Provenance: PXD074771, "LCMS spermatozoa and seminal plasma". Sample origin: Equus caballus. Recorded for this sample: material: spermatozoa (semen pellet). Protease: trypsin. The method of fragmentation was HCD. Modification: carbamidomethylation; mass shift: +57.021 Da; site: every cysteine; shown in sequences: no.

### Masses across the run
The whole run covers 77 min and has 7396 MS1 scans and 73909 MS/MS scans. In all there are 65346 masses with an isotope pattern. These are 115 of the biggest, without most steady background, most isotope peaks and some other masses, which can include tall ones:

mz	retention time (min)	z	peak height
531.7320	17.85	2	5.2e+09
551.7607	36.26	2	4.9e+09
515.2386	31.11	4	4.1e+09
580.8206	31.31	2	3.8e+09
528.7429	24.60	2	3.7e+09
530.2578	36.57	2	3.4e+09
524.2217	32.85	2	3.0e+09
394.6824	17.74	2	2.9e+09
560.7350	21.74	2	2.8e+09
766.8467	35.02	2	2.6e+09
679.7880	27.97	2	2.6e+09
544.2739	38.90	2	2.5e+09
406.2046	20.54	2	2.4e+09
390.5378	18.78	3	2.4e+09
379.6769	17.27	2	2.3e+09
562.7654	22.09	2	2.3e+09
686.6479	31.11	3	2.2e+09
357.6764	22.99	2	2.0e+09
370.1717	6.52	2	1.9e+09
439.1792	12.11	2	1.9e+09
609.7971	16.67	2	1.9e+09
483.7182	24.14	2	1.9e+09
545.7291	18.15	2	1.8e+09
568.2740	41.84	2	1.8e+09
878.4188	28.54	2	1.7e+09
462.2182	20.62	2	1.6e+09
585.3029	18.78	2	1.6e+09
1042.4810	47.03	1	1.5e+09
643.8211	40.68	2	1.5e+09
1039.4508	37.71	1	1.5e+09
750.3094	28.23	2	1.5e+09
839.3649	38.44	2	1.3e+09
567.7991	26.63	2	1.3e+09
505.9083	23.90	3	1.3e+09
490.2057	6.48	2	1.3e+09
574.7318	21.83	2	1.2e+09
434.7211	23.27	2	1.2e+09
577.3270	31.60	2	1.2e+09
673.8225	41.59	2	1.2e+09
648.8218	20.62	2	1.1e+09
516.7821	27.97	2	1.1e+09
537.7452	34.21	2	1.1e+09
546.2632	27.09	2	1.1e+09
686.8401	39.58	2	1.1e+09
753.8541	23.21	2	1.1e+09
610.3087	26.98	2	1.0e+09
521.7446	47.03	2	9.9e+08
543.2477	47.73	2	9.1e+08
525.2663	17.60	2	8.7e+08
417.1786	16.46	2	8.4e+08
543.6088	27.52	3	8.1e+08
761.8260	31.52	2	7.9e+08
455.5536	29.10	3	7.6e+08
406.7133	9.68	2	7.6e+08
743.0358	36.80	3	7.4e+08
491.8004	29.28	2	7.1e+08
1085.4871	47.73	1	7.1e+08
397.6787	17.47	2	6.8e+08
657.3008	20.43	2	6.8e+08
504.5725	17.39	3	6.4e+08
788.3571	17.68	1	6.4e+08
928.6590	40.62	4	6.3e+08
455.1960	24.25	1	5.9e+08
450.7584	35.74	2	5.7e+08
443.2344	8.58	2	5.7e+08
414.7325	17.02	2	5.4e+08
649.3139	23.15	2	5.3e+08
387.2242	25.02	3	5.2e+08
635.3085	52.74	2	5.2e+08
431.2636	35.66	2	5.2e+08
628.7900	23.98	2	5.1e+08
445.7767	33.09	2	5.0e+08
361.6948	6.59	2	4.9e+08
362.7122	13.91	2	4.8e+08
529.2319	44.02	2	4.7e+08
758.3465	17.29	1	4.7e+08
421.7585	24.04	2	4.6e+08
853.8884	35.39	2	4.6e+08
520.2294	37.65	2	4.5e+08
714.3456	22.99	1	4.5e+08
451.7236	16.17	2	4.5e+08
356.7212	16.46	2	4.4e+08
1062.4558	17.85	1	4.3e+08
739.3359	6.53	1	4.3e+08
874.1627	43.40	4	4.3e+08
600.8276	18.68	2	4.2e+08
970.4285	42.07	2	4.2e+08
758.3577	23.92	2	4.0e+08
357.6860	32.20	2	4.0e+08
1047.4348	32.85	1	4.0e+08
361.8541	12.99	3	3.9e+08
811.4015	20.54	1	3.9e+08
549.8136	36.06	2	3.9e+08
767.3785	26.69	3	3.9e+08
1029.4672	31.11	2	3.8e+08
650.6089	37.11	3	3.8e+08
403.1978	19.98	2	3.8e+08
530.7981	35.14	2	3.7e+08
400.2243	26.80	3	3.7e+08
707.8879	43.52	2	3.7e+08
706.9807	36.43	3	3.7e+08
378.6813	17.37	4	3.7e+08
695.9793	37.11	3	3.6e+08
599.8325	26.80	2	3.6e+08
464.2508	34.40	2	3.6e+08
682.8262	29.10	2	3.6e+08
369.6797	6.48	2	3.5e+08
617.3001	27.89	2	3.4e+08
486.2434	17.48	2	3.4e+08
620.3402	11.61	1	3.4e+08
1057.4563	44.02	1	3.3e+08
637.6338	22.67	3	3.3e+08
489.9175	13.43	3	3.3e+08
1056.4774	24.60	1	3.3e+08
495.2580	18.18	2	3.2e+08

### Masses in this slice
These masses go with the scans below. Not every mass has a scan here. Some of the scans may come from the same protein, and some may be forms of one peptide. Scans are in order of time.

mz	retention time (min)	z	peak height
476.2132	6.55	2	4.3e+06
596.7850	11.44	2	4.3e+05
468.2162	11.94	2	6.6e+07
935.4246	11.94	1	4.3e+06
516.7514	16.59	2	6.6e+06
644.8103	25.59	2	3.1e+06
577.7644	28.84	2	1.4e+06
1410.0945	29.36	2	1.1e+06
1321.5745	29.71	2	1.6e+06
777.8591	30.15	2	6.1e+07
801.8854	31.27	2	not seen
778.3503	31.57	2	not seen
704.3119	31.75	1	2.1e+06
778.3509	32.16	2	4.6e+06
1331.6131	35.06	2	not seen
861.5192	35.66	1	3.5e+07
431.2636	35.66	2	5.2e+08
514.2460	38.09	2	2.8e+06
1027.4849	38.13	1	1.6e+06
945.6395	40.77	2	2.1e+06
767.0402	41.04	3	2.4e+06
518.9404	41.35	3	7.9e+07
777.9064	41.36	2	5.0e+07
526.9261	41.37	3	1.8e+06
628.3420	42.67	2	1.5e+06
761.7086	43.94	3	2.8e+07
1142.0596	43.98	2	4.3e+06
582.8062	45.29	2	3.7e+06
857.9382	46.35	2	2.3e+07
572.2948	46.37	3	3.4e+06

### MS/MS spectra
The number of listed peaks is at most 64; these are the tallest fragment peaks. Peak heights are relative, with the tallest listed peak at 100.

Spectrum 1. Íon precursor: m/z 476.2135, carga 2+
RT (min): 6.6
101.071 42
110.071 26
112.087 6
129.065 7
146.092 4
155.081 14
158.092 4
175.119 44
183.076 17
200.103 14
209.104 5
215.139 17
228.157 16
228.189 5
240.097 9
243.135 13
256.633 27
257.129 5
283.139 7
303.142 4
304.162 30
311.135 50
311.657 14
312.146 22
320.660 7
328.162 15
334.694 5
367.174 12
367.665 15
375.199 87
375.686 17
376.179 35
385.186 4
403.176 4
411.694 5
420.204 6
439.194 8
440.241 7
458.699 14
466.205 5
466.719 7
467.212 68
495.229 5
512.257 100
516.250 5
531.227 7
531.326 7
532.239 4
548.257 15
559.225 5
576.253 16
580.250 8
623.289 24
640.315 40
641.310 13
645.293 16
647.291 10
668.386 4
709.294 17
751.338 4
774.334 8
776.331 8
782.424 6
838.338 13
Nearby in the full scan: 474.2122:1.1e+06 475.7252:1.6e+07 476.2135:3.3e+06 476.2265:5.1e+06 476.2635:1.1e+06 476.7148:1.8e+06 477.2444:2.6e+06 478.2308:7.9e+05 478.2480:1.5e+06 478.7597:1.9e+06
Explained peaks: y1 +R = 175.119; y4 +GSM[Oxidation] = 466.205; y5 +N = 580.250; y6 +E = 709.294; y7 +E = 838.338; b2 +IE = 243.135; y1-NH3 = 158.092; y5-CH4SO = 516.250; y6-CH4SO = 645.293; y7-CH4SO = 774.334; a2 = 215.139; p-H2O++ = 467.212; R-NH3 immonium = 112.087
Likeliest peptide: IEENGSM[Oxidation]R - 0.99
From: Lipocalin/cytosolic fatty-acid binding domain-containing protein (LOC111770574, A0A3Q2HX90)

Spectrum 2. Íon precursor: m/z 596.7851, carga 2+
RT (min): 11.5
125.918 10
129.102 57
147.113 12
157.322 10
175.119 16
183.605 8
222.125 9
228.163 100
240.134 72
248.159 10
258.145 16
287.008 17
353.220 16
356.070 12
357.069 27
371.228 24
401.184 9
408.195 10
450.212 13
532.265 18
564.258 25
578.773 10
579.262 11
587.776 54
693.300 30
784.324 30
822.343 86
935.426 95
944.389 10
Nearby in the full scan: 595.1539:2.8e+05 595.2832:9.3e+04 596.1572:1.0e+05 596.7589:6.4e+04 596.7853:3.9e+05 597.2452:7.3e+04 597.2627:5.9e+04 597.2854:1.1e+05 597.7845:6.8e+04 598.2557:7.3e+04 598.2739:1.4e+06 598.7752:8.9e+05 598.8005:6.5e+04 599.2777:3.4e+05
Explained peaks: y1 +R = 175.119; y4 +GSM = 450.212; y5 +N = 564.258; y6 +E = 693.300; y7 +E = 822.343; y8 +I = 935.426; y9++ +K = 532.265; b2 +EK = 258.145; b3 +I = 371.228; b2-H2O = 240.134; b3-H2O = 353.220; p-H2O++ = 587.776
Likeliest peptide: EKIEENGSMR - 0.99
From: Lipocalin/cytosolic fatty-acid binding domain-containing protein (LOC111770574, A0A3Q2HX90)

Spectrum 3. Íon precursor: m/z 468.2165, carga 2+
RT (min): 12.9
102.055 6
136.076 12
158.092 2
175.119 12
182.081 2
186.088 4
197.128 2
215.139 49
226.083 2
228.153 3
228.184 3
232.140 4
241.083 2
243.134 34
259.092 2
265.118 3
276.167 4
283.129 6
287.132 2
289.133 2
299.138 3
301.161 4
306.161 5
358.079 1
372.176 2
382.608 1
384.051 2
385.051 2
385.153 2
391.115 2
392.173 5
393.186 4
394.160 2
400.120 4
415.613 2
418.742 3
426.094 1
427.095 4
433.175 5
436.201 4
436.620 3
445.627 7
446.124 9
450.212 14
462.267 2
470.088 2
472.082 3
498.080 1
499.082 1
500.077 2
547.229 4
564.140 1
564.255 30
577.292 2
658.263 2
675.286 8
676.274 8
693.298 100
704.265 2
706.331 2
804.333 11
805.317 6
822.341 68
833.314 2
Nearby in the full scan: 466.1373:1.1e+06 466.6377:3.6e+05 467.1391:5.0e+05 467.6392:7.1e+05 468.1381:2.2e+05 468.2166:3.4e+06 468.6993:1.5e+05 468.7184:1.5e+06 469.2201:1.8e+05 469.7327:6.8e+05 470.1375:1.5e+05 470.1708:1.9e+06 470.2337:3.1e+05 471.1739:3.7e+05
Compared with scan 1, the neutral mass is about 15.99 Da lighter. Shared peaks include scan 1's b2 and y1. Moved by the same mass: scan 1's y4 to 450.212, y5 to 564.255, y6 to 693.298, y7 to 822.341.
Explained peaks: y1 +R = 175.119; y2 +M = 306.161; y4 +GS = 450.212; y5 +N = 564.255; y6 +E = 693.298; y7 +E = 822.341; b2 +IE = 243.134; b3 +E = 372.176; y1-NH3 = 158.092; y2-NH3 = 289.133; y5-NH3 = 547.229; y6-H2O = 675.286; y6-NH3 = 676.274; y7-H2O = 804.333; y7-NH3 = 805.317; a2 = 215.139; internal-EE-H2O = 241.083; internal-EE = 259.092; E immonium = 102.055
Likeliest peptide: IEENGSMR - 0.99
From: Lipocalin/cytosolic fatty-acid binding domain-containing protein (LOC111770574, A0A3Q2HX90)

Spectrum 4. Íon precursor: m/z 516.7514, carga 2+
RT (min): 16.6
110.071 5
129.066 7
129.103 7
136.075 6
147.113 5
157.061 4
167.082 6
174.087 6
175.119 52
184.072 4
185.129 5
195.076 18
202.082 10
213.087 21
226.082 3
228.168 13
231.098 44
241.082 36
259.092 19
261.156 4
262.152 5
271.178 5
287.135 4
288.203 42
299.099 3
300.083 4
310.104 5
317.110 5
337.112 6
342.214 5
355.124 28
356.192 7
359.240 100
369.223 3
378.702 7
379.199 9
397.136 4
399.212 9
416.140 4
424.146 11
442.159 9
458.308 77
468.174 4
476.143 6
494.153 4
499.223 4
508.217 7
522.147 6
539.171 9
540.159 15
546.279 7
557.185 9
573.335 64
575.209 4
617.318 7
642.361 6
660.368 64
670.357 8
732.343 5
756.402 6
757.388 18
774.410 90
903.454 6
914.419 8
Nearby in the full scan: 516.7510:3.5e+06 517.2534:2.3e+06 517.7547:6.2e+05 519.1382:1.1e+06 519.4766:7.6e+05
Explained peaks: y1 +R = 175.119; y2 +I = 288.203; y3 +A = 359.240; y4 +V = 458.308; y5 +D = 573.335; y6 +S = 660.368; y7 +N = 774.410; y8 +E = 903.454; b2 +EE = 259.092; y2-NH3 = 271.178; y3-NH3 = 342.214; y6-H2O = 642.361; y7-H2O = 756.402; y7-NH3 = 757.388; y7-H2O++ = 378.702; y7-NH3++ = 379.199; b2-H2O = 241.082; b3-H2O = 355.124; b4-H2O = 442.159; b5-H2O = 557.185; a2 = 231.098; internal-NS-CO = 174.087; internal-NS-H2O = 184.072; internal-AI = 185.129; internal-NS = 202.082; internal-NSD-H2O = 299.099; internal-NSD = 317.110
Likeliest peptide: EENSDVAIR - 0.99
From: Lipocalin/cytosolic fatty-acid binding domain-containing protein (LOC111770574, A0A3Q2HX90)

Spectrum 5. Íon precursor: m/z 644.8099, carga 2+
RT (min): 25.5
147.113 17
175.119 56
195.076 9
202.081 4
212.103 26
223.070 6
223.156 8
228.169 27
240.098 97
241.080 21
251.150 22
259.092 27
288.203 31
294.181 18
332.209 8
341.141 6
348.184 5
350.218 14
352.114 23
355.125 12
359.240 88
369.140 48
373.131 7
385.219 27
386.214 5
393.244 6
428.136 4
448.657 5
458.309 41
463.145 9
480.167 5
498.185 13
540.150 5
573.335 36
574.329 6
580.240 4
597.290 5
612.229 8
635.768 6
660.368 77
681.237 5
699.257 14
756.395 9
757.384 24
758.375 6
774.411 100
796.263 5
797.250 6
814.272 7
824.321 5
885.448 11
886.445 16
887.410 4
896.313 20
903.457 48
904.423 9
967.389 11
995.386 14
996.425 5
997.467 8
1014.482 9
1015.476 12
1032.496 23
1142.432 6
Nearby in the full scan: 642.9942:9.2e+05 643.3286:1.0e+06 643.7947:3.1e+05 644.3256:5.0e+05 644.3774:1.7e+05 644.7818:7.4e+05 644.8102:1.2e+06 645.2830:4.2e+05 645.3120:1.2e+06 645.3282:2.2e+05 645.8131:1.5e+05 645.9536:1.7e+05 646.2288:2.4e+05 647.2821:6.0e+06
Compared with scan 4, the neutral mass is about 256.12 Da heavier. The peaks in common include scan 4's y1, y2, y3, y4, y5, y6, y7 and y8.
Explained peaks: y1 +R = 175.119; y2 +I = 288.203; y3 +A = 359.240; y4 +V = 458.309; y5 +D = 573.335; y6 +S = 660.368; y7 +N = 774.411; y8 +E = 903.457; y9 +E = 1032.496; y7-H2O = 756.395; y7-NH3 = 757.384; y8-H2O = 885.448; y9-H2O = 1014.482; y9-NH3 = 1015.476; b2-NH3 = 240.098; b3-NH3 = 369.140; b4-NH3 = 498.185; b5-NH3 = 612.229; b6-NH3 = 699.257; internal-NS = 202.081; internal-EE-H2O = 241.080; internal-EE = 259.092
Likeliest peptide: QQEENSDVAIR - 0.99
From: Lipocalin/cytosolic fatty-acid binding domain-containing protein (LOC111770574, A0A3Q2HX90)

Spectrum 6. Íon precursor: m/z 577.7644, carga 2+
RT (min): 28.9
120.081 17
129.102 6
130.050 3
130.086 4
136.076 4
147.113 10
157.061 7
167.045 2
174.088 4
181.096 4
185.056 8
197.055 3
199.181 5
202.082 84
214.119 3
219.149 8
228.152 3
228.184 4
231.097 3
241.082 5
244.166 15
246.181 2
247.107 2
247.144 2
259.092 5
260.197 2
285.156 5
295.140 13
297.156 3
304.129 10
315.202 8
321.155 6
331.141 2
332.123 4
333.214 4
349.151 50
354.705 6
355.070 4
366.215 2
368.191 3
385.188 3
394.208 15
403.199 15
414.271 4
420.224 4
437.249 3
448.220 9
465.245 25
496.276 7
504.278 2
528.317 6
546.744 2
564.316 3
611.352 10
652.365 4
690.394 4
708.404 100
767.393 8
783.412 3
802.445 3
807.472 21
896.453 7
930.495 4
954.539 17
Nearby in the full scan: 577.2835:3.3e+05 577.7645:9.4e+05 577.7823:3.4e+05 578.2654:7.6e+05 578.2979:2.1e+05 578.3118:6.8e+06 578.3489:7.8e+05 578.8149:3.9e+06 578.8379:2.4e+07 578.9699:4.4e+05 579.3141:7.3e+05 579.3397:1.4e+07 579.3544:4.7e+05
Explained peaks: y1 +K = 147.113; y2 +V = 246.181; y3 +S = 333.214; y4 +Y = 496.276; y6 +GV = 652.365; y7 +D = 767.393; b1 +[Formyl]-T = 130.050; b2 +E = 259.092; y1-H2O = 129.102; y1-NH3 = 130.086; y3-H2O = 315.202; b2-H2O = 241.082; a2 = 231.097; Y immonium = 136.076
Likeliest peptide: [Formyl]-TEEDGVYSVK - 0.40; another sequence or form - 0.60
From: Lipocalin/cytosolic fatty-acid binding domain-containing protein (LOC111770574, A0A3Q2HX90), if the peptide is right

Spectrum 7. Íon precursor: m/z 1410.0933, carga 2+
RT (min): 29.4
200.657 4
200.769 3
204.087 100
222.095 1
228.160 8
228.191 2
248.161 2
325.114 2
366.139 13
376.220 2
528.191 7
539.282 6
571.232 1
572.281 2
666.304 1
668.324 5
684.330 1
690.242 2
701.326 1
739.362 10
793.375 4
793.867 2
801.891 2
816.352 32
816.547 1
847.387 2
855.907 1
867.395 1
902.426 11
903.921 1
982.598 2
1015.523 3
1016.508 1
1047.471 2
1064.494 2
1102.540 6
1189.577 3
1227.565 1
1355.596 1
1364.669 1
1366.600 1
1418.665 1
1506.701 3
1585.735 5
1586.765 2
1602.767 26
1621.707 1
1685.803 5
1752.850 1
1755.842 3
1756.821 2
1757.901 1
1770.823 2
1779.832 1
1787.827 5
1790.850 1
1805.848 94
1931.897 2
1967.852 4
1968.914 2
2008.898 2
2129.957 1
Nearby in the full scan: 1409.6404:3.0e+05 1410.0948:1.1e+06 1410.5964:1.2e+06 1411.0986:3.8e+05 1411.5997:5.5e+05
Explained peaks: y2 +TK = 248.161; y3 +Q = 376.220; y4 +Y = 539.282; y5 +E = 668.324; y6 +A = 739.362; y7 +Y = 902.426; y8 +L = 1015.523; y9 +S = 1102.540; y10 +S = 1189.577; b10 = 1064.494; b11 +Y = 1227.565; b12 +Q = 1355.596; b6-NH3 = 571.232; b7-NH3 = 684.330; b8-NH3 = 847.387; b10-NH3 = 1047.471; oxonium HexNAc = 204.087; oxonium HexHexNAc = 366.139; oxonium Hex2HexNAc = 528.191; Y0++ = 801.891; Y0 = 1602.767; Y1 = 1805.848; Y2 = 2008.898
Likeliest peptide: ALDN[Glycan:HexNAc2Hex5]SSLYAEYQTK - 0.90
From: Lipocalin/cytosolic fatty-acid binding domain-containing protein (LOC111770574, A0A3Q2HX90)

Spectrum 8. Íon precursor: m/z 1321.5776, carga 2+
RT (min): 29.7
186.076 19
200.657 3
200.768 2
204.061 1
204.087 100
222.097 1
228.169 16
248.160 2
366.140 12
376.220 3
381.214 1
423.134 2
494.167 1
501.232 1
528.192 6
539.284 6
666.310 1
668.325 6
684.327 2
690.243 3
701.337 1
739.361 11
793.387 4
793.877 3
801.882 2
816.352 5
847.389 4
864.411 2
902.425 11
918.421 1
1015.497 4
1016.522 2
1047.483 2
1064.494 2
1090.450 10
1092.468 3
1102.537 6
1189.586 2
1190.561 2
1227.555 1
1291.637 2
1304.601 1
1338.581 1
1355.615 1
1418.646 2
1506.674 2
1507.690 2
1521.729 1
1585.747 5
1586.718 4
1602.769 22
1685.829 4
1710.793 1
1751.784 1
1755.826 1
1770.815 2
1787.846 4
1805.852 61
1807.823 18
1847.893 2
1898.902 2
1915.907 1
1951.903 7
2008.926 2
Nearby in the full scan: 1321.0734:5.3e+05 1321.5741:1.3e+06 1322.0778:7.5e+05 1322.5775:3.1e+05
Explained peaks: y2 +TK = 248.160; y3 +Q = 376.220; y4 +Y = 539.284; y5 +E = 668.325; y6 +A = 739.361; y7 +Y = 902.425; y9 +SL = 1102.537; y10 +S = 1189.586; y12 +DN = 1418.646; b5 = 501.232; b8 +SLY = 864.411; b10 +AE = 1064.494; b11 +Y = 1227.555; b12 +Q = 1355.615; b7-NH3 = 684.327; b8-NH3 = 847.389; b9-NH3 = 918.421; b12-NH3 = 1338.581; oxonium HexNAc-H2O = 186.076; oxonium HexNAc = 204.087; oxonium HexHexNAc = 366.140; oxonium Hex2HexNAc = 528.192; Y0++ = 801.882; Y0 = 1602.769; Y1 = 1805.852; Y1+Fuc = 1951.903; Y2 = 2008.926
Likeliest peptide: ALDN[Glycan:HexNAc2Hex3Fuc1]SSLYAEYQTK with an M+1 precursor - 0.90
From: Lipocalin/cytosolic fatty-acid binding domain-containing protein (LOC111770574, A0A3Q2HX90)

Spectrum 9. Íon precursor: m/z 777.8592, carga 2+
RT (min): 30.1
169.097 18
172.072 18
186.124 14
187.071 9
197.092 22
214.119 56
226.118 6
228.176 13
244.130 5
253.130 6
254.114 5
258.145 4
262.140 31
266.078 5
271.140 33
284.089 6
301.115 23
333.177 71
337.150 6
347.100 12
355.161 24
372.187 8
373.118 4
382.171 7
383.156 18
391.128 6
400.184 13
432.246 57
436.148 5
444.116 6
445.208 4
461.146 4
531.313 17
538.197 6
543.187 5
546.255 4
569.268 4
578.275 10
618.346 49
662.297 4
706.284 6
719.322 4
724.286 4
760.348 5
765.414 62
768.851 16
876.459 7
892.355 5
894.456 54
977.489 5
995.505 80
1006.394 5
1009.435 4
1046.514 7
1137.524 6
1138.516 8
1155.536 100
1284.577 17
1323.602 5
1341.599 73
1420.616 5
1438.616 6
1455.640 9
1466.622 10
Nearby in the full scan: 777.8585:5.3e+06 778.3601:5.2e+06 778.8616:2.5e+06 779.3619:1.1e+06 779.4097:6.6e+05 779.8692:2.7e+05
Explained peaks: y2 +DK = 262.140; y3 +A = 333.177; y4 +V = 432.246; y5 +V = 531.313; y6 +S = 618.346; y7 +F = 765.414; y8 +E = 894.456; y9 +T = 995.505; y10 +C = 1155.536; y10++ = 578.275; y11 +E = 1284.577; y12 +G = 1341.599; y13 +N = 1455.640; b2 +VN = 214.119; b3 +G = 271.140; b4 +E = 400.184; y2-H2O = 244.130; y9-H2O = 977.489; y10-H2O = 1137.524; y10-NH3 = 1138.516; y10-H2O++ = 569.268; y12-H2O++ = 662.297; y13-NH3 = 1438.616; y13-H2O++ = 719.322; b2-NH3 = 197.092; b3-H2O = 253.130; b3-NH3 = 254.114; b4-H2O = 382.171; b4-NH3 = 383.156; b5-NH3 = 543.187; b9-H2O = 1006.394; a2 = 186.124; a4 = 372.187; p-H2O++ = 768.851; internal-NG = 172.072; internal-GE = 187.071; internal-NGE = 301.115; internal-GEC = 347.100; internal-ECT-H2O = 373.118; internal-ECT = 391.128; internal-NGEC = 461.146; internal-CTEF = 538.197
Likeliest peptide: VNGECTEFSVVADK - 0.99
From: Lipocalin/cytosolic fatty-acid binding domain-containing protein (LOC111770574, A0A3Q2HX90)

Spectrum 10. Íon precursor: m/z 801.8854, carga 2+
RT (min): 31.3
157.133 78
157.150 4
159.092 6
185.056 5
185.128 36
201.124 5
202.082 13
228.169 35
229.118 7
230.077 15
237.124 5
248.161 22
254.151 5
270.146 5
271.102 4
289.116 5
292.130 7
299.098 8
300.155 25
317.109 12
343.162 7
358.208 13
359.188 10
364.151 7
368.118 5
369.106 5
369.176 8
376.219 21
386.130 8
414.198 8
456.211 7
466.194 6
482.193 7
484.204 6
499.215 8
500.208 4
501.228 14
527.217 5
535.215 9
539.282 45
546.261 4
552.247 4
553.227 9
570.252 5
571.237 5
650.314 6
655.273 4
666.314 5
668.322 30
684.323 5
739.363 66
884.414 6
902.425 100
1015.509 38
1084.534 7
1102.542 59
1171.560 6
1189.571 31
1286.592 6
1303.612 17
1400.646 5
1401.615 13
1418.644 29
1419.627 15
Explained peaks: y2 +TK = 248.161; y3 +Q = 376.219; y4 +Y = 539.282; y5 +E = 668.322; y6 +A = 739.363; y7 +Y = 902.425; y8 +L = 1015.509; y9 +S = 1102.542; y10 +S = 1189.571; y11 +N = 1303.612; y12 +D = 1418.644; b2 +AL = 185.128; b3 +D = 300.155; b4 +N = 414.198; b5 +S = 501.228; y3-H2O = 358.208; y5-H2O = 650.314; y7-H2O = 884.414; y9-H2O = 1084.534; y10-H2O = 1171.560; y11-NH3 = 1286.592; y12-NH3 = 1401.615; b5-NH3 = 484.204; b6-H2O = 570.252; b6-NH3 = 571.237; b7-NH3 = 684.323; a2 = 157.133; internal-SL = 201.124; internal-NS = 202.082; internal-LD = 229.118; internal-DN = 230.077; internal-NSS-H2O = 271.102; internal-NSS = 289.116; internal-YQ = 292.130; internal-DNS-H2O = 299.098; internal-DNS = 317.109; internal-LDN = 343.162; internal-YAE = 364.151; internal-YAEY = 527.217
Likeliest peptide: ALDNSSLYAEYQTK - 0.99
From: Lipocalin/cytosolic fatty-acid binding domain-containing protein (LOC111770574, A0A3Q2HX90)

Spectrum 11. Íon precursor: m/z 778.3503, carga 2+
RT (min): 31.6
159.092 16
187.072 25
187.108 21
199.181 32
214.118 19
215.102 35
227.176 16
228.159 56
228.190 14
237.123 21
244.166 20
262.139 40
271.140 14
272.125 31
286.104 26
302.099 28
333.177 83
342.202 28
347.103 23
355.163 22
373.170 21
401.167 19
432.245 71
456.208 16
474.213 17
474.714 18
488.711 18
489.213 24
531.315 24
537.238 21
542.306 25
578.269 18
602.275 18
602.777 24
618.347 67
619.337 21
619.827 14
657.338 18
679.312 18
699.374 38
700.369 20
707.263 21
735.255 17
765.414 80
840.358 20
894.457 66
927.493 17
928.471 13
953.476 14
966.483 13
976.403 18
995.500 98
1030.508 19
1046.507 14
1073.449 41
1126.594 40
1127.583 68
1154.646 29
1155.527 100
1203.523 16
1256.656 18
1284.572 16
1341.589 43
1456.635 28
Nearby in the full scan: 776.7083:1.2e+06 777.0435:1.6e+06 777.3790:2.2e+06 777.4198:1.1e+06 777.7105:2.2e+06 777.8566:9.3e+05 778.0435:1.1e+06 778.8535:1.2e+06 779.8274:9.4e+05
Relative to scan 9, this peptide measures about 0.98 Da heavier. Recurring here: scan 9's y6, y7, y8, y9, y10, y10++, y11 and y12. Shifted by that mass: that scan's b2 to 215.102, b3 to 272.125, b4 to 401.167, y13 to 1456.635.
Explained peaks: y2 +DK = 262.139; y3 +A = 333.177; y4 +V = 432.245; y5 +V = 531.315; y6 +S = 618.347; y7 +F = 765.414; y8 +E = 894.457; y9 +T = 995.500; y10 +C = 1155.527; y10++ = 578.269; y11 +E = 1284.572; y12 +G = 1341.589; y13 +N[Deamidated] = 1456.635; b2 +VN[Deamidated] = 215.102; b3 +G = 272.125; b4 +E = 401.167; a2 = 187.108; a4 = 373.170; internal-GE = 187.072; internal-N[Deamidated]GE = 302.099; internal-GEC = 347.103
Likeliest peptide: VN[Deamidated]GECTEFSVVADK - 0.98
From: Lipocalin/cytosolic fatty-acid binding domain-containing protein (LOC111770574, A0A3Q2HX90)

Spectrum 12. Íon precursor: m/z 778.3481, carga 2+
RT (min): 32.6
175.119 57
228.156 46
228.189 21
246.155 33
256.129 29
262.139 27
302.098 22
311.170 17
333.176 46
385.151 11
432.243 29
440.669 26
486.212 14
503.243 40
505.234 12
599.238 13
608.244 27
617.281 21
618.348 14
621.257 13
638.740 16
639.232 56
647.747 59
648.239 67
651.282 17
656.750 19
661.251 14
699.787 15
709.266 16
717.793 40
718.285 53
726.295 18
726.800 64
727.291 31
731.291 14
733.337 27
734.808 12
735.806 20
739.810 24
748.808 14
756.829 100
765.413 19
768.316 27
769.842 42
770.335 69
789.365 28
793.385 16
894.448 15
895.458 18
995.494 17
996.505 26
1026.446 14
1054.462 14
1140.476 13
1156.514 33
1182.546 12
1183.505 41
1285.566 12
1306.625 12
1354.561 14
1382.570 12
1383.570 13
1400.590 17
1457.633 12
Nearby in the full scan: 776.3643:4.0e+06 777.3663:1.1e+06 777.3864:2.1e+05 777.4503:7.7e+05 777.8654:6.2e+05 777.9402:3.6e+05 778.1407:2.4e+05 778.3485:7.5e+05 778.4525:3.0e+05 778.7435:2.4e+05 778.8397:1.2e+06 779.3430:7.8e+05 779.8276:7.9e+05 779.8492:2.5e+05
Same precursor as scan 11. Recurring here: scan 11's y2, y3, y4, y6, y7, y8 and y9.
Explained peaks: y2 +DK = 262.139; y3 +A = 333.176; y4 +V = 432.243; y6 +SV = 618.348; y7 +F = 765.413; y8 +E = 894.448; y9 +T = 995.494; p-NH3++ = 769.842
Likeliest peptide: VN[Deamidated]GECTEFSVVADK - 0.80; another sequence or form - 0.20
From: Lipocalin/cytosolic fatty-acid binding domain-containing protein (LOC111770574, A0A3Q2HX90), if the peptide is right

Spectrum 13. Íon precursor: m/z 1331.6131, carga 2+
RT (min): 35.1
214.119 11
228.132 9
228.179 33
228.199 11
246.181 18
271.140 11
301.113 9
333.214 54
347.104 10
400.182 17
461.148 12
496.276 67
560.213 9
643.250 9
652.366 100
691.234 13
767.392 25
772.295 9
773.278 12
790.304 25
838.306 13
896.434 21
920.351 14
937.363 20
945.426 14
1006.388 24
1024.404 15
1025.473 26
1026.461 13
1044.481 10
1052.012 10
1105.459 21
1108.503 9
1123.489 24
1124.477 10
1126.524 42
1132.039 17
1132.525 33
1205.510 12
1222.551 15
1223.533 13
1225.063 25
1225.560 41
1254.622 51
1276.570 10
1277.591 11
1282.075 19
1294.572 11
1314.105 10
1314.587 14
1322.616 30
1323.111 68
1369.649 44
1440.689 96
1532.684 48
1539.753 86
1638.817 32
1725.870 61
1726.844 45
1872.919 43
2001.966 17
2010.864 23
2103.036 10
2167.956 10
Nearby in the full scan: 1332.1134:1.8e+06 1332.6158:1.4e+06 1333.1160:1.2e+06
Compared with scan 9, the neutral mass is about 1107.51 Da heavier. Recurring here: that scan's b2, b3 and b4. Shifted by that mass: scan 9's y2 to 1369.649 (y12 here), y3 to 1440.689 (y13 here), y4 to 1539.753 (y14 here), y5 to 1638.817 (y15 here), y6 to 1725.870 (y16 here).
Explained peaks: y2 +VK = 246.181; y3 +S = 333.214; y4 +Y = 496.276; y6 +GV = 652.366; y7 +D = 767.392; y8 +E = 896.434; y9 +E = 1025.473; y10 +T = 1126.524; y11 +K = 1254.622; y12 +D = 1369.649; y13 +A = 1440.689; y14 +V = 1539.753; y15 +V = 1638.817; y16 +S = 1725.870; y17 +F = 1872.919; y18 +E = 2001.966; y19 +T = 2103.036; y19++ = 1052.012; y20++ +C = 1132.039; y22++ +GE = 1225.063; y23++ +N = 1282.075; b2 +VN = 214.119; b3 +G = 271.140; b4 +E = 400.182; b5 +C = 560.213; b7 +TE = 790.304; b8 +F = 937.363; b9 +S = 1024.404; b11 +VV = 1222.551; b18 = 2010.864; y10-H2O = 1108.503; b6-H2O = 643.250; b7-H2O = 772.295; b7-NH3 = 773.278; b8-NH3 = 920.351; b9-H2O = 1006.388; b10-H2O = 1105.459; b11-NH3 = 1205.510; p-H2O++ = 1322.616; p-NH3++ = 1323.111; internal-NGE = 301.113; internal-GEC = 347.104; internal-NGEC = 461.148; y22++ M+1 = 1225.560
Likeliest peptide: VNGECTEFSVVADKTEEDGVYSVK - 0.99
From: Lipocalin/cytosolic fatty-acid binding domain-containing protein (LOC111770574, A0A3Q2HX90)

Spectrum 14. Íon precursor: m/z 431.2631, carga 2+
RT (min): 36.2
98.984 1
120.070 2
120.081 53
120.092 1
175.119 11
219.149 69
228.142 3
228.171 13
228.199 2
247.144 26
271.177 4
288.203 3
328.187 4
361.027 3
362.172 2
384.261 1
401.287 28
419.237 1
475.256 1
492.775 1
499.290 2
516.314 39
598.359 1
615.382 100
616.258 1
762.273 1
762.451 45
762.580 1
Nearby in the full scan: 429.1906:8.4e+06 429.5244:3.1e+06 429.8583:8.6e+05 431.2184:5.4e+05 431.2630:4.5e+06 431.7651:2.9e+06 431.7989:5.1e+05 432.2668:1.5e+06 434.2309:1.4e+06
Explained peaks: y1 +R = 175.119; y2 +I = 288.203; y3 +L = 401.287; y4 +D = 516.314; y5 +V = 615.382; y6 +F = 762.451; b2 +VF = 247.144; y2-NH3 = 271.177; y3-NH3 = 384.261; y4-NH3 = 499.290; y5-NH3 = 598.359; a2 = 219.149; internal-VDL = 328.187; internal-FVD = 362.172; internal-FVDL = 475.256; F immonium = 120.081
Likeliest peptide: VFVDLIR - 0.99
From: Lipocalin/cytosolic fatty-acid binding domain-containing protein (LOC111770574, A0A3Q2HX90)

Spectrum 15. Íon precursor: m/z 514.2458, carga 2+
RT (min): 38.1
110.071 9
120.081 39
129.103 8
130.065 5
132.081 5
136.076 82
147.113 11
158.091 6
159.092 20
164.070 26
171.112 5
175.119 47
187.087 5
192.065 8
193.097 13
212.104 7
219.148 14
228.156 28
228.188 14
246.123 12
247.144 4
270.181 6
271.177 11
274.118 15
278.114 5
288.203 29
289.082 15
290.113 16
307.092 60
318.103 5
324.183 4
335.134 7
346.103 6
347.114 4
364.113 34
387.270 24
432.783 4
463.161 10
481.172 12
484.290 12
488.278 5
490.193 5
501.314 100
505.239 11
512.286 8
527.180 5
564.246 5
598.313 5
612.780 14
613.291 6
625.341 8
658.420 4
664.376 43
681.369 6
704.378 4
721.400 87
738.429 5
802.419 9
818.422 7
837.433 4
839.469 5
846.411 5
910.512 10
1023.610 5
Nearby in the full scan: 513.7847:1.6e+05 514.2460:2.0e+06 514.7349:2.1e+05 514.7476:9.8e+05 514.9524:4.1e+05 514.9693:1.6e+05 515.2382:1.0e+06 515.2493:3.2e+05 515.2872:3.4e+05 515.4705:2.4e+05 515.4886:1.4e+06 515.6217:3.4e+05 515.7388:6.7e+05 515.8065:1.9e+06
Explained peaks: y1 +R = 175.119; y2 +L = 288.203; y3 +V = 387.270; y4 +N = 501.314; y5 +Y = 664.376; y6 +G = 721.400; b1 +[Formyl]-Y = 192.065; b2 +D = 307.092; b3 +G = 364.113; b4 +Y = 527.180; y1-NH3 = 158.091; y2-NH3 = 271.177; y4-NH3 = 484.290; y5-NH3++ = 324.183; y6-NH3 = 704.378; y7-H2O = 818.422; b2-H2O = 289.082; b3-H2O = 346.103; a1 = 164.070; p-H2O++ = 505.239; internal-YN = 278.114; internal-GYN = 335.134; Y immonium = 136.076
Likeliest peptide: [Formyl]-YDGYNVLR - 0.90
From: Lipocalin/cytosolic fatty-acid binding domain-containing protein (LOC111770574, A0A3Q2HX90)

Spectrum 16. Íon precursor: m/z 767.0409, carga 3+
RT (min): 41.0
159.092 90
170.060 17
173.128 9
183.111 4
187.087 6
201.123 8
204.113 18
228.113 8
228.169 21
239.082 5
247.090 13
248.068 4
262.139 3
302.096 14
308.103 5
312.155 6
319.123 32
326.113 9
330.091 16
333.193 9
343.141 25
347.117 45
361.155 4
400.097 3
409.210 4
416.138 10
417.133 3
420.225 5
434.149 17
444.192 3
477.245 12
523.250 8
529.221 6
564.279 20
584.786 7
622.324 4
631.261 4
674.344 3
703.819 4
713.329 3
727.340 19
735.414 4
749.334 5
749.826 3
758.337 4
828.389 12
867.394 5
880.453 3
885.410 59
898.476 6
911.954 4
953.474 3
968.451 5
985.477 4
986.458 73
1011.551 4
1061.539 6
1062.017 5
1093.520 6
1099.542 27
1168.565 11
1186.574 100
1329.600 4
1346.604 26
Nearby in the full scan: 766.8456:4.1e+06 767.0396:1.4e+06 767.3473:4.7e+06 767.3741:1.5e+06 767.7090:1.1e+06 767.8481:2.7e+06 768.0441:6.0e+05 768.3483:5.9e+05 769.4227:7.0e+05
Explained peaks: y2 +DK = 262.139; y3 +F = 409.210; y4 +N = 523.250; y5 +V = 622.324; y6 +L = 735.414; y7 +Y = 898.476; y8 +L = 1011.551; y15++ = 911.954; y16++ +F = 985.477; y18++ +SE = 1093.520; b2 +IS = 201.123; y7-H2O = 880.453; b2-H2O = 183.111; b3-H2O = 312.155; b6-NH3 = 631.261; a2 = 173.128
Likeliest peptide: ISEFGNNEHM[Oxidation]ILYLVNFDK - 0.90
From: Lipocalin/cytosolic fatty-acid binding domain-containing protein (LOC111770574, A0A3Q2HX90)
Likely also present: WCSLTGTYSGSWK (2+), giving y2 = 333.193; b2 = 347.117; y3 = 420.225; b3 = 434.149; y4 = 477.245; y5 = 564.279; y6 = 727.340; y7 = 828.389; y8 = 885.410; y9 = 986.458; y10 = 1099.542; y11 = 1186.574; y12 = 1346.604

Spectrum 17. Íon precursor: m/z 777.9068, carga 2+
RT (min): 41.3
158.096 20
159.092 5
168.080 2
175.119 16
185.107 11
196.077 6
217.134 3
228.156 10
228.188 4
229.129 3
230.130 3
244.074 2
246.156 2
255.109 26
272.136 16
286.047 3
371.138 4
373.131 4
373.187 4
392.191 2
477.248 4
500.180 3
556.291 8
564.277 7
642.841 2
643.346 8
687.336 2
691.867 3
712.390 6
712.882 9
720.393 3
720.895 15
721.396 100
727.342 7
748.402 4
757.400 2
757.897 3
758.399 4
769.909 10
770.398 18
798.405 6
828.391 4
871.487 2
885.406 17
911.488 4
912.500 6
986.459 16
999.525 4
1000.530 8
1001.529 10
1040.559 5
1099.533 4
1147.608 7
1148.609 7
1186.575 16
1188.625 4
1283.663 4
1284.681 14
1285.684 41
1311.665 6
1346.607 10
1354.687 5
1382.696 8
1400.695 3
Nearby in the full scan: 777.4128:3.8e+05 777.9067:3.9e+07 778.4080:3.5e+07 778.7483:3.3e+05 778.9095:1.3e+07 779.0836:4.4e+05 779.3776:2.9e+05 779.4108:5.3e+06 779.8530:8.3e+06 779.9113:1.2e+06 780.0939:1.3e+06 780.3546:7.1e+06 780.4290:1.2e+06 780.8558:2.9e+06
Explained peaks: y1 +R = 175.119; y2 +A = 246.156; y4 +FY = 556.291; y11++ = 720.393; b2 +DR = 272.136; b6 = 757.400; b8 +LE = 999.525; y2-NH3 = 229.129; y3-NH3 = 392.191; b2-NH3 = 255.109
Likeliest peptide: DRPFQLLEFYAR - 0.99
From: Lipocalin/cytosolic fatty-acid binding domain-containing protein (LOC111770574, A0A3Q2HX90)

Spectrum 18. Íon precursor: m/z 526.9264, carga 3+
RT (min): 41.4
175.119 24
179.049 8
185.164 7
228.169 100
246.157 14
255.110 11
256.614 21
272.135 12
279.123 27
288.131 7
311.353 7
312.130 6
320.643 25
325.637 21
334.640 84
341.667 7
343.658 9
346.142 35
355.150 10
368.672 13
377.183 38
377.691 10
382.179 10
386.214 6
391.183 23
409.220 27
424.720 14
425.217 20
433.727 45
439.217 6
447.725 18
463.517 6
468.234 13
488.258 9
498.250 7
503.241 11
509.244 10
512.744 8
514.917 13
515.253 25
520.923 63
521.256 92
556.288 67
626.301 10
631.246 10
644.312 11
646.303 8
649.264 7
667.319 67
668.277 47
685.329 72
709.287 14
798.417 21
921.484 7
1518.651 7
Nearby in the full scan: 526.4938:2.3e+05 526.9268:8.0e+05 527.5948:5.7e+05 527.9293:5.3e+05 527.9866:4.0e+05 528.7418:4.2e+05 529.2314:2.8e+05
Against scan 17, this peptide measures about 23.96 Da heavier. The peaks in common include that scan's y1, y2 and y4.
Explained peaks: y1 +R = 175.119; y2 +A = 246.157; y3 +Y = 409.220; y4 +F = 556.288; y5 +E = 685.329; y6 +L = 798.417; b5 = 668.277; b5++ = 334.640; b6++ +L = 391.183; b7++ +L = 447.725; b10++ +EFY = 667.319; b5-H2O++ = 325.637; b6-H2O++ = 382.179; b7-NH3++ = 439.217; b8-H2O++ = 503.241; p-H2O+++ = 520.923; p-NH3+++ = 521.256
Likeliest peptide: DRPFQLLEFYAR, carrying an aluminium ion in place of three protons (+23.958 Da) at an undetermined site - 0.90
From: Lipocalin/cytosolic fatty-acid binding domain-containing protein (LOC111770574, A0A3Q2HX90)

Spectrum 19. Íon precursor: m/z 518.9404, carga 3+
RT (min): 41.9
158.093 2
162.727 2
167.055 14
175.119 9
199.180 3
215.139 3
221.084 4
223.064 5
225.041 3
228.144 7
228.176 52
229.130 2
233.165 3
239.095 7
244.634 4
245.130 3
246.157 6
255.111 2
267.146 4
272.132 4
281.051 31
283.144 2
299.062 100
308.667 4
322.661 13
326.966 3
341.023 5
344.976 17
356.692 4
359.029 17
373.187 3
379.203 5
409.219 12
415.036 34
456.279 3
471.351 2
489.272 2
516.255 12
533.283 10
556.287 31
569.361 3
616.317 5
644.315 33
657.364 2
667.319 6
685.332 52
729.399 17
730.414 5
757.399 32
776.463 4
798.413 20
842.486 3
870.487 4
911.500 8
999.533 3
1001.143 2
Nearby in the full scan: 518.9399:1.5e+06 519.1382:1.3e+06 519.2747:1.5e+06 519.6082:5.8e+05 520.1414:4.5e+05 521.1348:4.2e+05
The same neutral mass as scan 17, in a different charge state. Shared peaks include that scan's b2, b6, b8, y1, y2 and y4.
Explained peaks: y1 +R = 175.119; y2 +A = 246.157; y3 +Y = 409.219; y4 +F = 556.287; y5 +E = 685.332; y6 +L = 798.413; y7 +L = 911.500; b2 +DR = 272.132; b4 +PF = 516.255; b5 +Q = 644.315; b5++ = 322.661; b6 +L = 757.399; b6++ = 379.203; b7 +L = 870.487; b8 +E = 999.533; y1-NH3 = 158.093; y2-H2O = 228.144; y2-NH3 = 229.130; y5-H2O = 667.319; b2-NH3 = 255.111; a5 = 616.317; a6 = 729.399; a7 = 842.486; internal-PFQ = 373.187
Likeliest peptide: DRPFQLLEFYAR - 0.99
From: Lipocalin/cytosolic fatty-acid binding domain-containing protein (LOC111770574, A0A3Q2HX90)

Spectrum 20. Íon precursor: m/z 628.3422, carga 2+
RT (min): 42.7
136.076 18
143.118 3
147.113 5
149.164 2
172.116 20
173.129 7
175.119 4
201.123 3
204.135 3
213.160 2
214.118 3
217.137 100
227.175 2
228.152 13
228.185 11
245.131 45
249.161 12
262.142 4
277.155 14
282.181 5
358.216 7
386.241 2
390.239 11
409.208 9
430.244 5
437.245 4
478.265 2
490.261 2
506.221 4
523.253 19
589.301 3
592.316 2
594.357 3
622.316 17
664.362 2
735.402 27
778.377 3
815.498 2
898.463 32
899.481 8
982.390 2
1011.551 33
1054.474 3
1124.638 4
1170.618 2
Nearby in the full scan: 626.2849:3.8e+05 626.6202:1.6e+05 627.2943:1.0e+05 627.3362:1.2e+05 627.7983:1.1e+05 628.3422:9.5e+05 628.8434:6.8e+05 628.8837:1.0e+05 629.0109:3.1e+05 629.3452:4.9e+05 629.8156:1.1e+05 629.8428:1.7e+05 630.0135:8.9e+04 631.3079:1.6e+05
Against scan 16, this peptide measures about 1043.43 Da lighter. Shared peaks include that scan's y2, y3, y4, y5, y6, y7 and y8.
Explained peaks: y1 +K = 147.113; y2 +D = 262.142; y3 +F = 409.208; y4 +N = 523.253; y5 +V = 622.316; y6 +L = 735.402; y7 +Y = 898.463; y8 +L = 1011.551; y9 +I = 1124.638; b2 +MI = 245.131; b3 +L = 358.216; y4-NH3 = 506.221; a2 = 217.137; internal-LV = 213.160; internal-VN = 214.118; internal-IL = 227.175; internal-LY-CO = 249.161; internal-LY = 277.155; internal-ILY = 390.239; Y immonium = 136.076
Likeliest peptide: MILYLVNFDK - 0.99
From: Lipocalin/cytosolic fatty-acid binding domain-containing protein (LOC111770574, A0A3Q2HX90)

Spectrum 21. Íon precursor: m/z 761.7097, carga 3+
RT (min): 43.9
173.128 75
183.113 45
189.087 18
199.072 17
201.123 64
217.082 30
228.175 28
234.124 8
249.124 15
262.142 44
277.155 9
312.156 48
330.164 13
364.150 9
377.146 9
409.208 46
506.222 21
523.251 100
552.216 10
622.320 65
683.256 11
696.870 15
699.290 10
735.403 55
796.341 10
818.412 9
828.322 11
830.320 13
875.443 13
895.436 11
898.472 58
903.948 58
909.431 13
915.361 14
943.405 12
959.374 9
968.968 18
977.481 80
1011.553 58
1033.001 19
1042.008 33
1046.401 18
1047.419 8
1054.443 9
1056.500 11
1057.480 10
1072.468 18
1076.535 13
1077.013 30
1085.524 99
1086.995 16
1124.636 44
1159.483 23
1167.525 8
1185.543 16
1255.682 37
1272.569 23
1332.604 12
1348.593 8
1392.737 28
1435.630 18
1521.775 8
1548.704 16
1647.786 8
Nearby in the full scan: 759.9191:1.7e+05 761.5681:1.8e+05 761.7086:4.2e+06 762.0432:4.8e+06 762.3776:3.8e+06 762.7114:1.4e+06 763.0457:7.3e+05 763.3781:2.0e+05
Compared with scan 16, the neutral mass is about 15.99 Da lighter. Shared peaks include that scan's b2, y2, y3, y4, y5, y6, y7 and y8. Moved by the same mass, divided by the ion's charge: that scan's y15++ to 903.948, y16++ to 977.481, y18++ to 1085.524.
Explained peaks: y2 +DK = 262.142; y3 +F = 409.208; y4 +N = 523.251; y5 +V = 622.320; y6 +L = 735.403; y7 +Y = 898.472; y8 +L = 1011.553; y9 +I = 1124.636; y10 +M = 1255.682; y11 +H = 1392.737; y11++ = 696.870; y12 +E = 1521.775; y13++ +N = 818.412; y14++ +N = 875.443; y15++ +G = 903.948; y16++ +F = 977.481; y17++ +E = 1042.008; y18++ +S = 1085.524; b2 +IS = 201.123; b3 +E = 330.164; b10 = 1159.483; b11 +I = 1272.569; b13 +LY = 1548.704; y4-NH3 = 506.222; y15-NH3++ = 895.436; y16-NH3++ = 968.968; y17-H2O++ = 1033.001; y18-NH3++ = 1077.013; b2-H2O = 183.113; b3-H2O = 312.156; a2 = 173.128; internal-SE-CO = 189.087; internal-SE-H2O = 199.072; internal-SE = 217.082; internal-LY = 277.155; internal-SEF = 364.150; internal-NFD = 377.146
Likeliest peptide: ISEFGNNEHMILYLVNFDK - 0.99
From: Lipocalin/cytosolic fatty-acid binding domain-containing protein (LOC111770574, A0A3Q2HX90)

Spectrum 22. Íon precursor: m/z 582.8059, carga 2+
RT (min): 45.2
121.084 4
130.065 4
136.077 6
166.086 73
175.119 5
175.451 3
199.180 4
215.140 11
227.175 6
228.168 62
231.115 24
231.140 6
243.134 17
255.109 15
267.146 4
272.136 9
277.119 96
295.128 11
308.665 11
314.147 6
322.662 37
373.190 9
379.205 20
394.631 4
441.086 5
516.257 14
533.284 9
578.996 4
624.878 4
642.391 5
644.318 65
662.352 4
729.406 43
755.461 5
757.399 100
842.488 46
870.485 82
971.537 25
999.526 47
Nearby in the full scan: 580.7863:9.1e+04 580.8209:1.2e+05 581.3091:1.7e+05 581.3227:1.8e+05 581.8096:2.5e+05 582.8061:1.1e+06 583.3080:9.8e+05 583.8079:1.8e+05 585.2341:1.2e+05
Relative to scan 17, this peptide measures about 390.20 Da lighter. Shared peaks include scan 17's b2, b6 and b8. Shifted by that mass: that scan's y4 to 166.086 (y1 here).
Explained peaks: y1 +F = 166.086; y2 +E = 295.128; b2 +DR = 272.136; b4 +PF = 516.257; b5 +Q = 644.318; b5++ = 322.662; b6 +L = 757.399; b6++ = 379.205; b7 +L = 870.485; b8 +E = 999.526; y2-H2O = 277.119; b2-NH3 = 255.109; b5-NH3++ = 314.147; a6 = 729.406; a7 = 842.488; a8 = 971.537; internal-LL-CO = 199.180; internal-LE-CO = 215.140; internal-LL = 227.175; internal-LE = 243.134; internal-PFQ = 373.190
Likeliest peptide: DRPFQLLEF - 0.99
From: Lipocalin/cytosolic fatty-acid binding domain-containing protein (LOC111770574, A0A3Q2HX90)

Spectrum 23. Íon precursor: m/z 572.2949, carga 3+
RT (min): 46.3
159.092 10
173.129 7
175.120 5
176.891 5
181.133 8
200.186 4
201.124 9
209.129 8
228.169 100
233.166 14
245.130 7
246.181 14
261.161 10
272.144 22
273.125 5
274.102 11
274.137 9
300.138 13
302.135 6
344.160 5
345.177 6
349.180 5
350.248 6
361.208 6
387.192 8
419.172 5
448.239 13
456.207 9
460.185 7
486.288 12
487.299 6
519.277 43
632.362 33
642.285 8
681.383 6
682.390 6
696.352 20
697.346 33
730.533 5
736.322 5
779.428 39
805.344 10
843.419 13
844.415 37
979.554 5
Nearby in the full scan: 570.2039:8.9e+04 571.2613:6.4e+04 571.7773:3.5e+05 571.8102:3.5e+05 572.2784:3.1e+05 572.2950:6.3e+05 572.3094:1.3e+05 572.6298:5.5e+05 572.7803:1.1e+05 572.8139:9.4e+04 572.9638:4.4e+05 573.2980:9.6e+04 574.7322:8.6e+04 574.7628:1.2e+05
Explained peaks: y2 +VK = 246.181; y3 +D = 361.208; y4 +S = 448.239; y5 +A = 519.277; y6 +L = 632.362; y7 +F = 779.428; y9 +SI = 979.554; b2 +IS = 201.124; b4 +GE = 387.192; b6 +WY = 736.322; y2-H2O = 228.169; b7-H2O = 805.344; a2 = 173.129; internal-SGE = 274.102; internal-SDV = 302.135; internal-SGEW = 460.185; W immonium = 159.092
Likeliest peptide: ISGEWYSIFLASDVK - 0.99
From: Lipocalin/cytosolic fatty-acid binding domain-containing protein (LOC111770574, A0A3Q2HX90)

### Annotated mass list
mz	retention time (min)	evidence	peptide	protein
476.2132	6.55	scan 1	IEENGSM[Oxidation]R	Lipocalin/cytosolic fatty-acid binding domain-containing protein (A0A3Q2HX90)
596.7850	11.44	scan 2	EKIEENGSMR	Lipocalin/cytosolic fatty-acid binding domain-containing protein (A0A3Q2HX90)
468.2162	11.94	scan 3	IEENGSMR	Lipocalin/cytosolic fatty-acid binding domain-containing protein (A0A3Q2HX90)
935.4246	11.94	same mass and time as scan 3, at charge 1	IEENGSMR	Lipocalin/cytosolic fatty-acid binding domain-containing protein (A0A3Q2HX90)
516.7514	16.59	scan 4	EENSDVAIR	Lipocalin/cytosolic fatty-acid binding domain-containing protein (A0A3Q2HX90)
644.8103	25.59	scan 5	QQEENSDVAIR	Lipocalin/cytosolic fatty-acid binding domain-containing protein (A0A3Q2HX90)
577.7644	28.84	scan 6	[Formyl]-TEEDGVYSVK (only a guess)	Lipocalin/cytosolic fatty-acid binding domain-containing protein (A0A3Q2HX90), if the peptide is right
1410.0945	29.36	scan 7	ALDN[Glycan:HexNAc2Hex5]SSLYAEYQTK	Lipocalin/cytosolic fatty-acid binding domain-containing protein (A0A3Q2HX90)
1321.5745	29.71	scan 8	ALDN[Glycan:HexNAc2Hex3Fuc1]SSLYAEYQTK with an M+1 precursor	Lipocalin/cytosolic fatty-acid binding domain-containing protein (A0A3Q2HX90)
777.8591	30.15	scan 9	VNGECTEFSVVADK	Lipocalin/cytosolic fatty-acid binding domain-containing protein (A0A3Q2HX90)
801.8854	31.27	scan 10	ALDNSSLYAEYQTK	Lipocalin/cytosolic fatty-acid binding domain-containing protein (A0A3Q2HX90)
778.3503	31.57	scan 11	VN[Deamidated]GECTEFSVVADK	Lipocalin/cytosolic fatty-acid binding domain-containing protein (A0A3Q2HX90)
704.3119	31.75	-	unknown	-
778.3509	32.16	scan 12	VN[Deamidated]GECTEFSVVADK (uncertain)	Lipocalin/cytosolic fatty-acid binding domain-containing protein (A0A3Q2HX90), if the peptide is right
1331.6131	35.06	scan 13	VNGECTEFSVVADKTEEDGVYSVK	Lipocalin/cytosolic fatty-acid binding domain-containing protein (A0A3Q2HX90)
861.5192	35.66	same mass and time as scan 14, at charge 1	VFVDLIR	Lipocalin/cytosolic fatty-acid binding domain-containing protein (A0A3Q2HX90)
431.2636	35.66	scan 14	VFVDLIR	Lipocalin/cytosolic fatty-acid binding domain-containing protein (A0A3Q2HX90)
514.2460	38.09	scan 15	[Formyl]-YDGYNVLR	Lipocalin/cytosolic fatty-acid binding domain-containing protein (A0A3Q2HX90)
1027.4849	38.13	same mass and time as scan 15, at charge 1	[Formyl]-YDGYNVLR	Lipocalin/cytosolic fatty-acid binding domain-containing protein (A0A3Q2HX90)
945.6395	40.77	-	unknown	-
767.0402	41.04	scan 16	ISEFGNNEHM[Oxidation]ILYLVNFDK	Lipocalin/cytosolic fatty-acid binding domain-containing protein (A0A3Q2HX90)
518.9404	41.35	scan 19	DRPFQLLEFYAR	Lipocalin/cytosolic fatty-acid binding domain-containing protein (A0A3Q2HX90)
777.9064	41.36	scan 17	DRPFQLLEFYAR	Lipocalin/cytosolic fatty-acid binding domain-containing protein (A0A3Q2HX90)
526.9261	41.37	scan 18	DRPFQLLEFYAR + an aluminium ion in place of three protons (+23.958 Da) (site open)	Lipocalin/cytosolic fatty-acid binding domain-containing protein (A0A3Q2HX90)
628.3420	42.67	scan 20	MILYLVNFDK	Lipocalin/cytosolic fatty-acid binding domain-containing protein (A0A3Q2HX90)
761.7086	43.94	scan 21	ISEFGNNEHMILYLVNFDK	Lipocalin/cytosolic fatty-acid binding domain-containing protein (A0A3Q2HX90)
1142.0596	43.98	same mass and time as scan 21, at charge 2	ISEFGNNEHMILYLVNFDK	Lipocalin/cytosolic fatty-acid binding domain-containing protein (A0A3Q2HX90)
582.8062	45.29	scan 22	DRPFQLLEF	Lipocalin/cytosolic fatty-acid binding domain-containing protein (A0A3Q2HX90)
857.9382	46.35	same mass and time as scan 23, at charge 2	ISGEWYSIFLASDVK	Lipocalin/cytosolic fatty-acid binding domain-containing protein (A0A3Q2HX90)
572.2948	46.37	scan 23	ISGEWYSIFLASDVK	Lipocalin/cytosolic fatty-acid binding domain-containing protein (A0A3Q2HX90)

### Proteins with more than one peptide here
- Scans 1, 2, 3, 4, 5, 7, 8, 9, 10, 11, 13, 14, 15, 16, 17, 18, 19, 20, 21, 22 and 23: 14 peptides of Lipocalin/cytosolic fatty-acid binding domain-containing protein (LOC111770574, A0A3Q2HX90). These scans cover residues 16-26 and 33-141 of its 187 residues. Scans 6 and 12 may belong here too.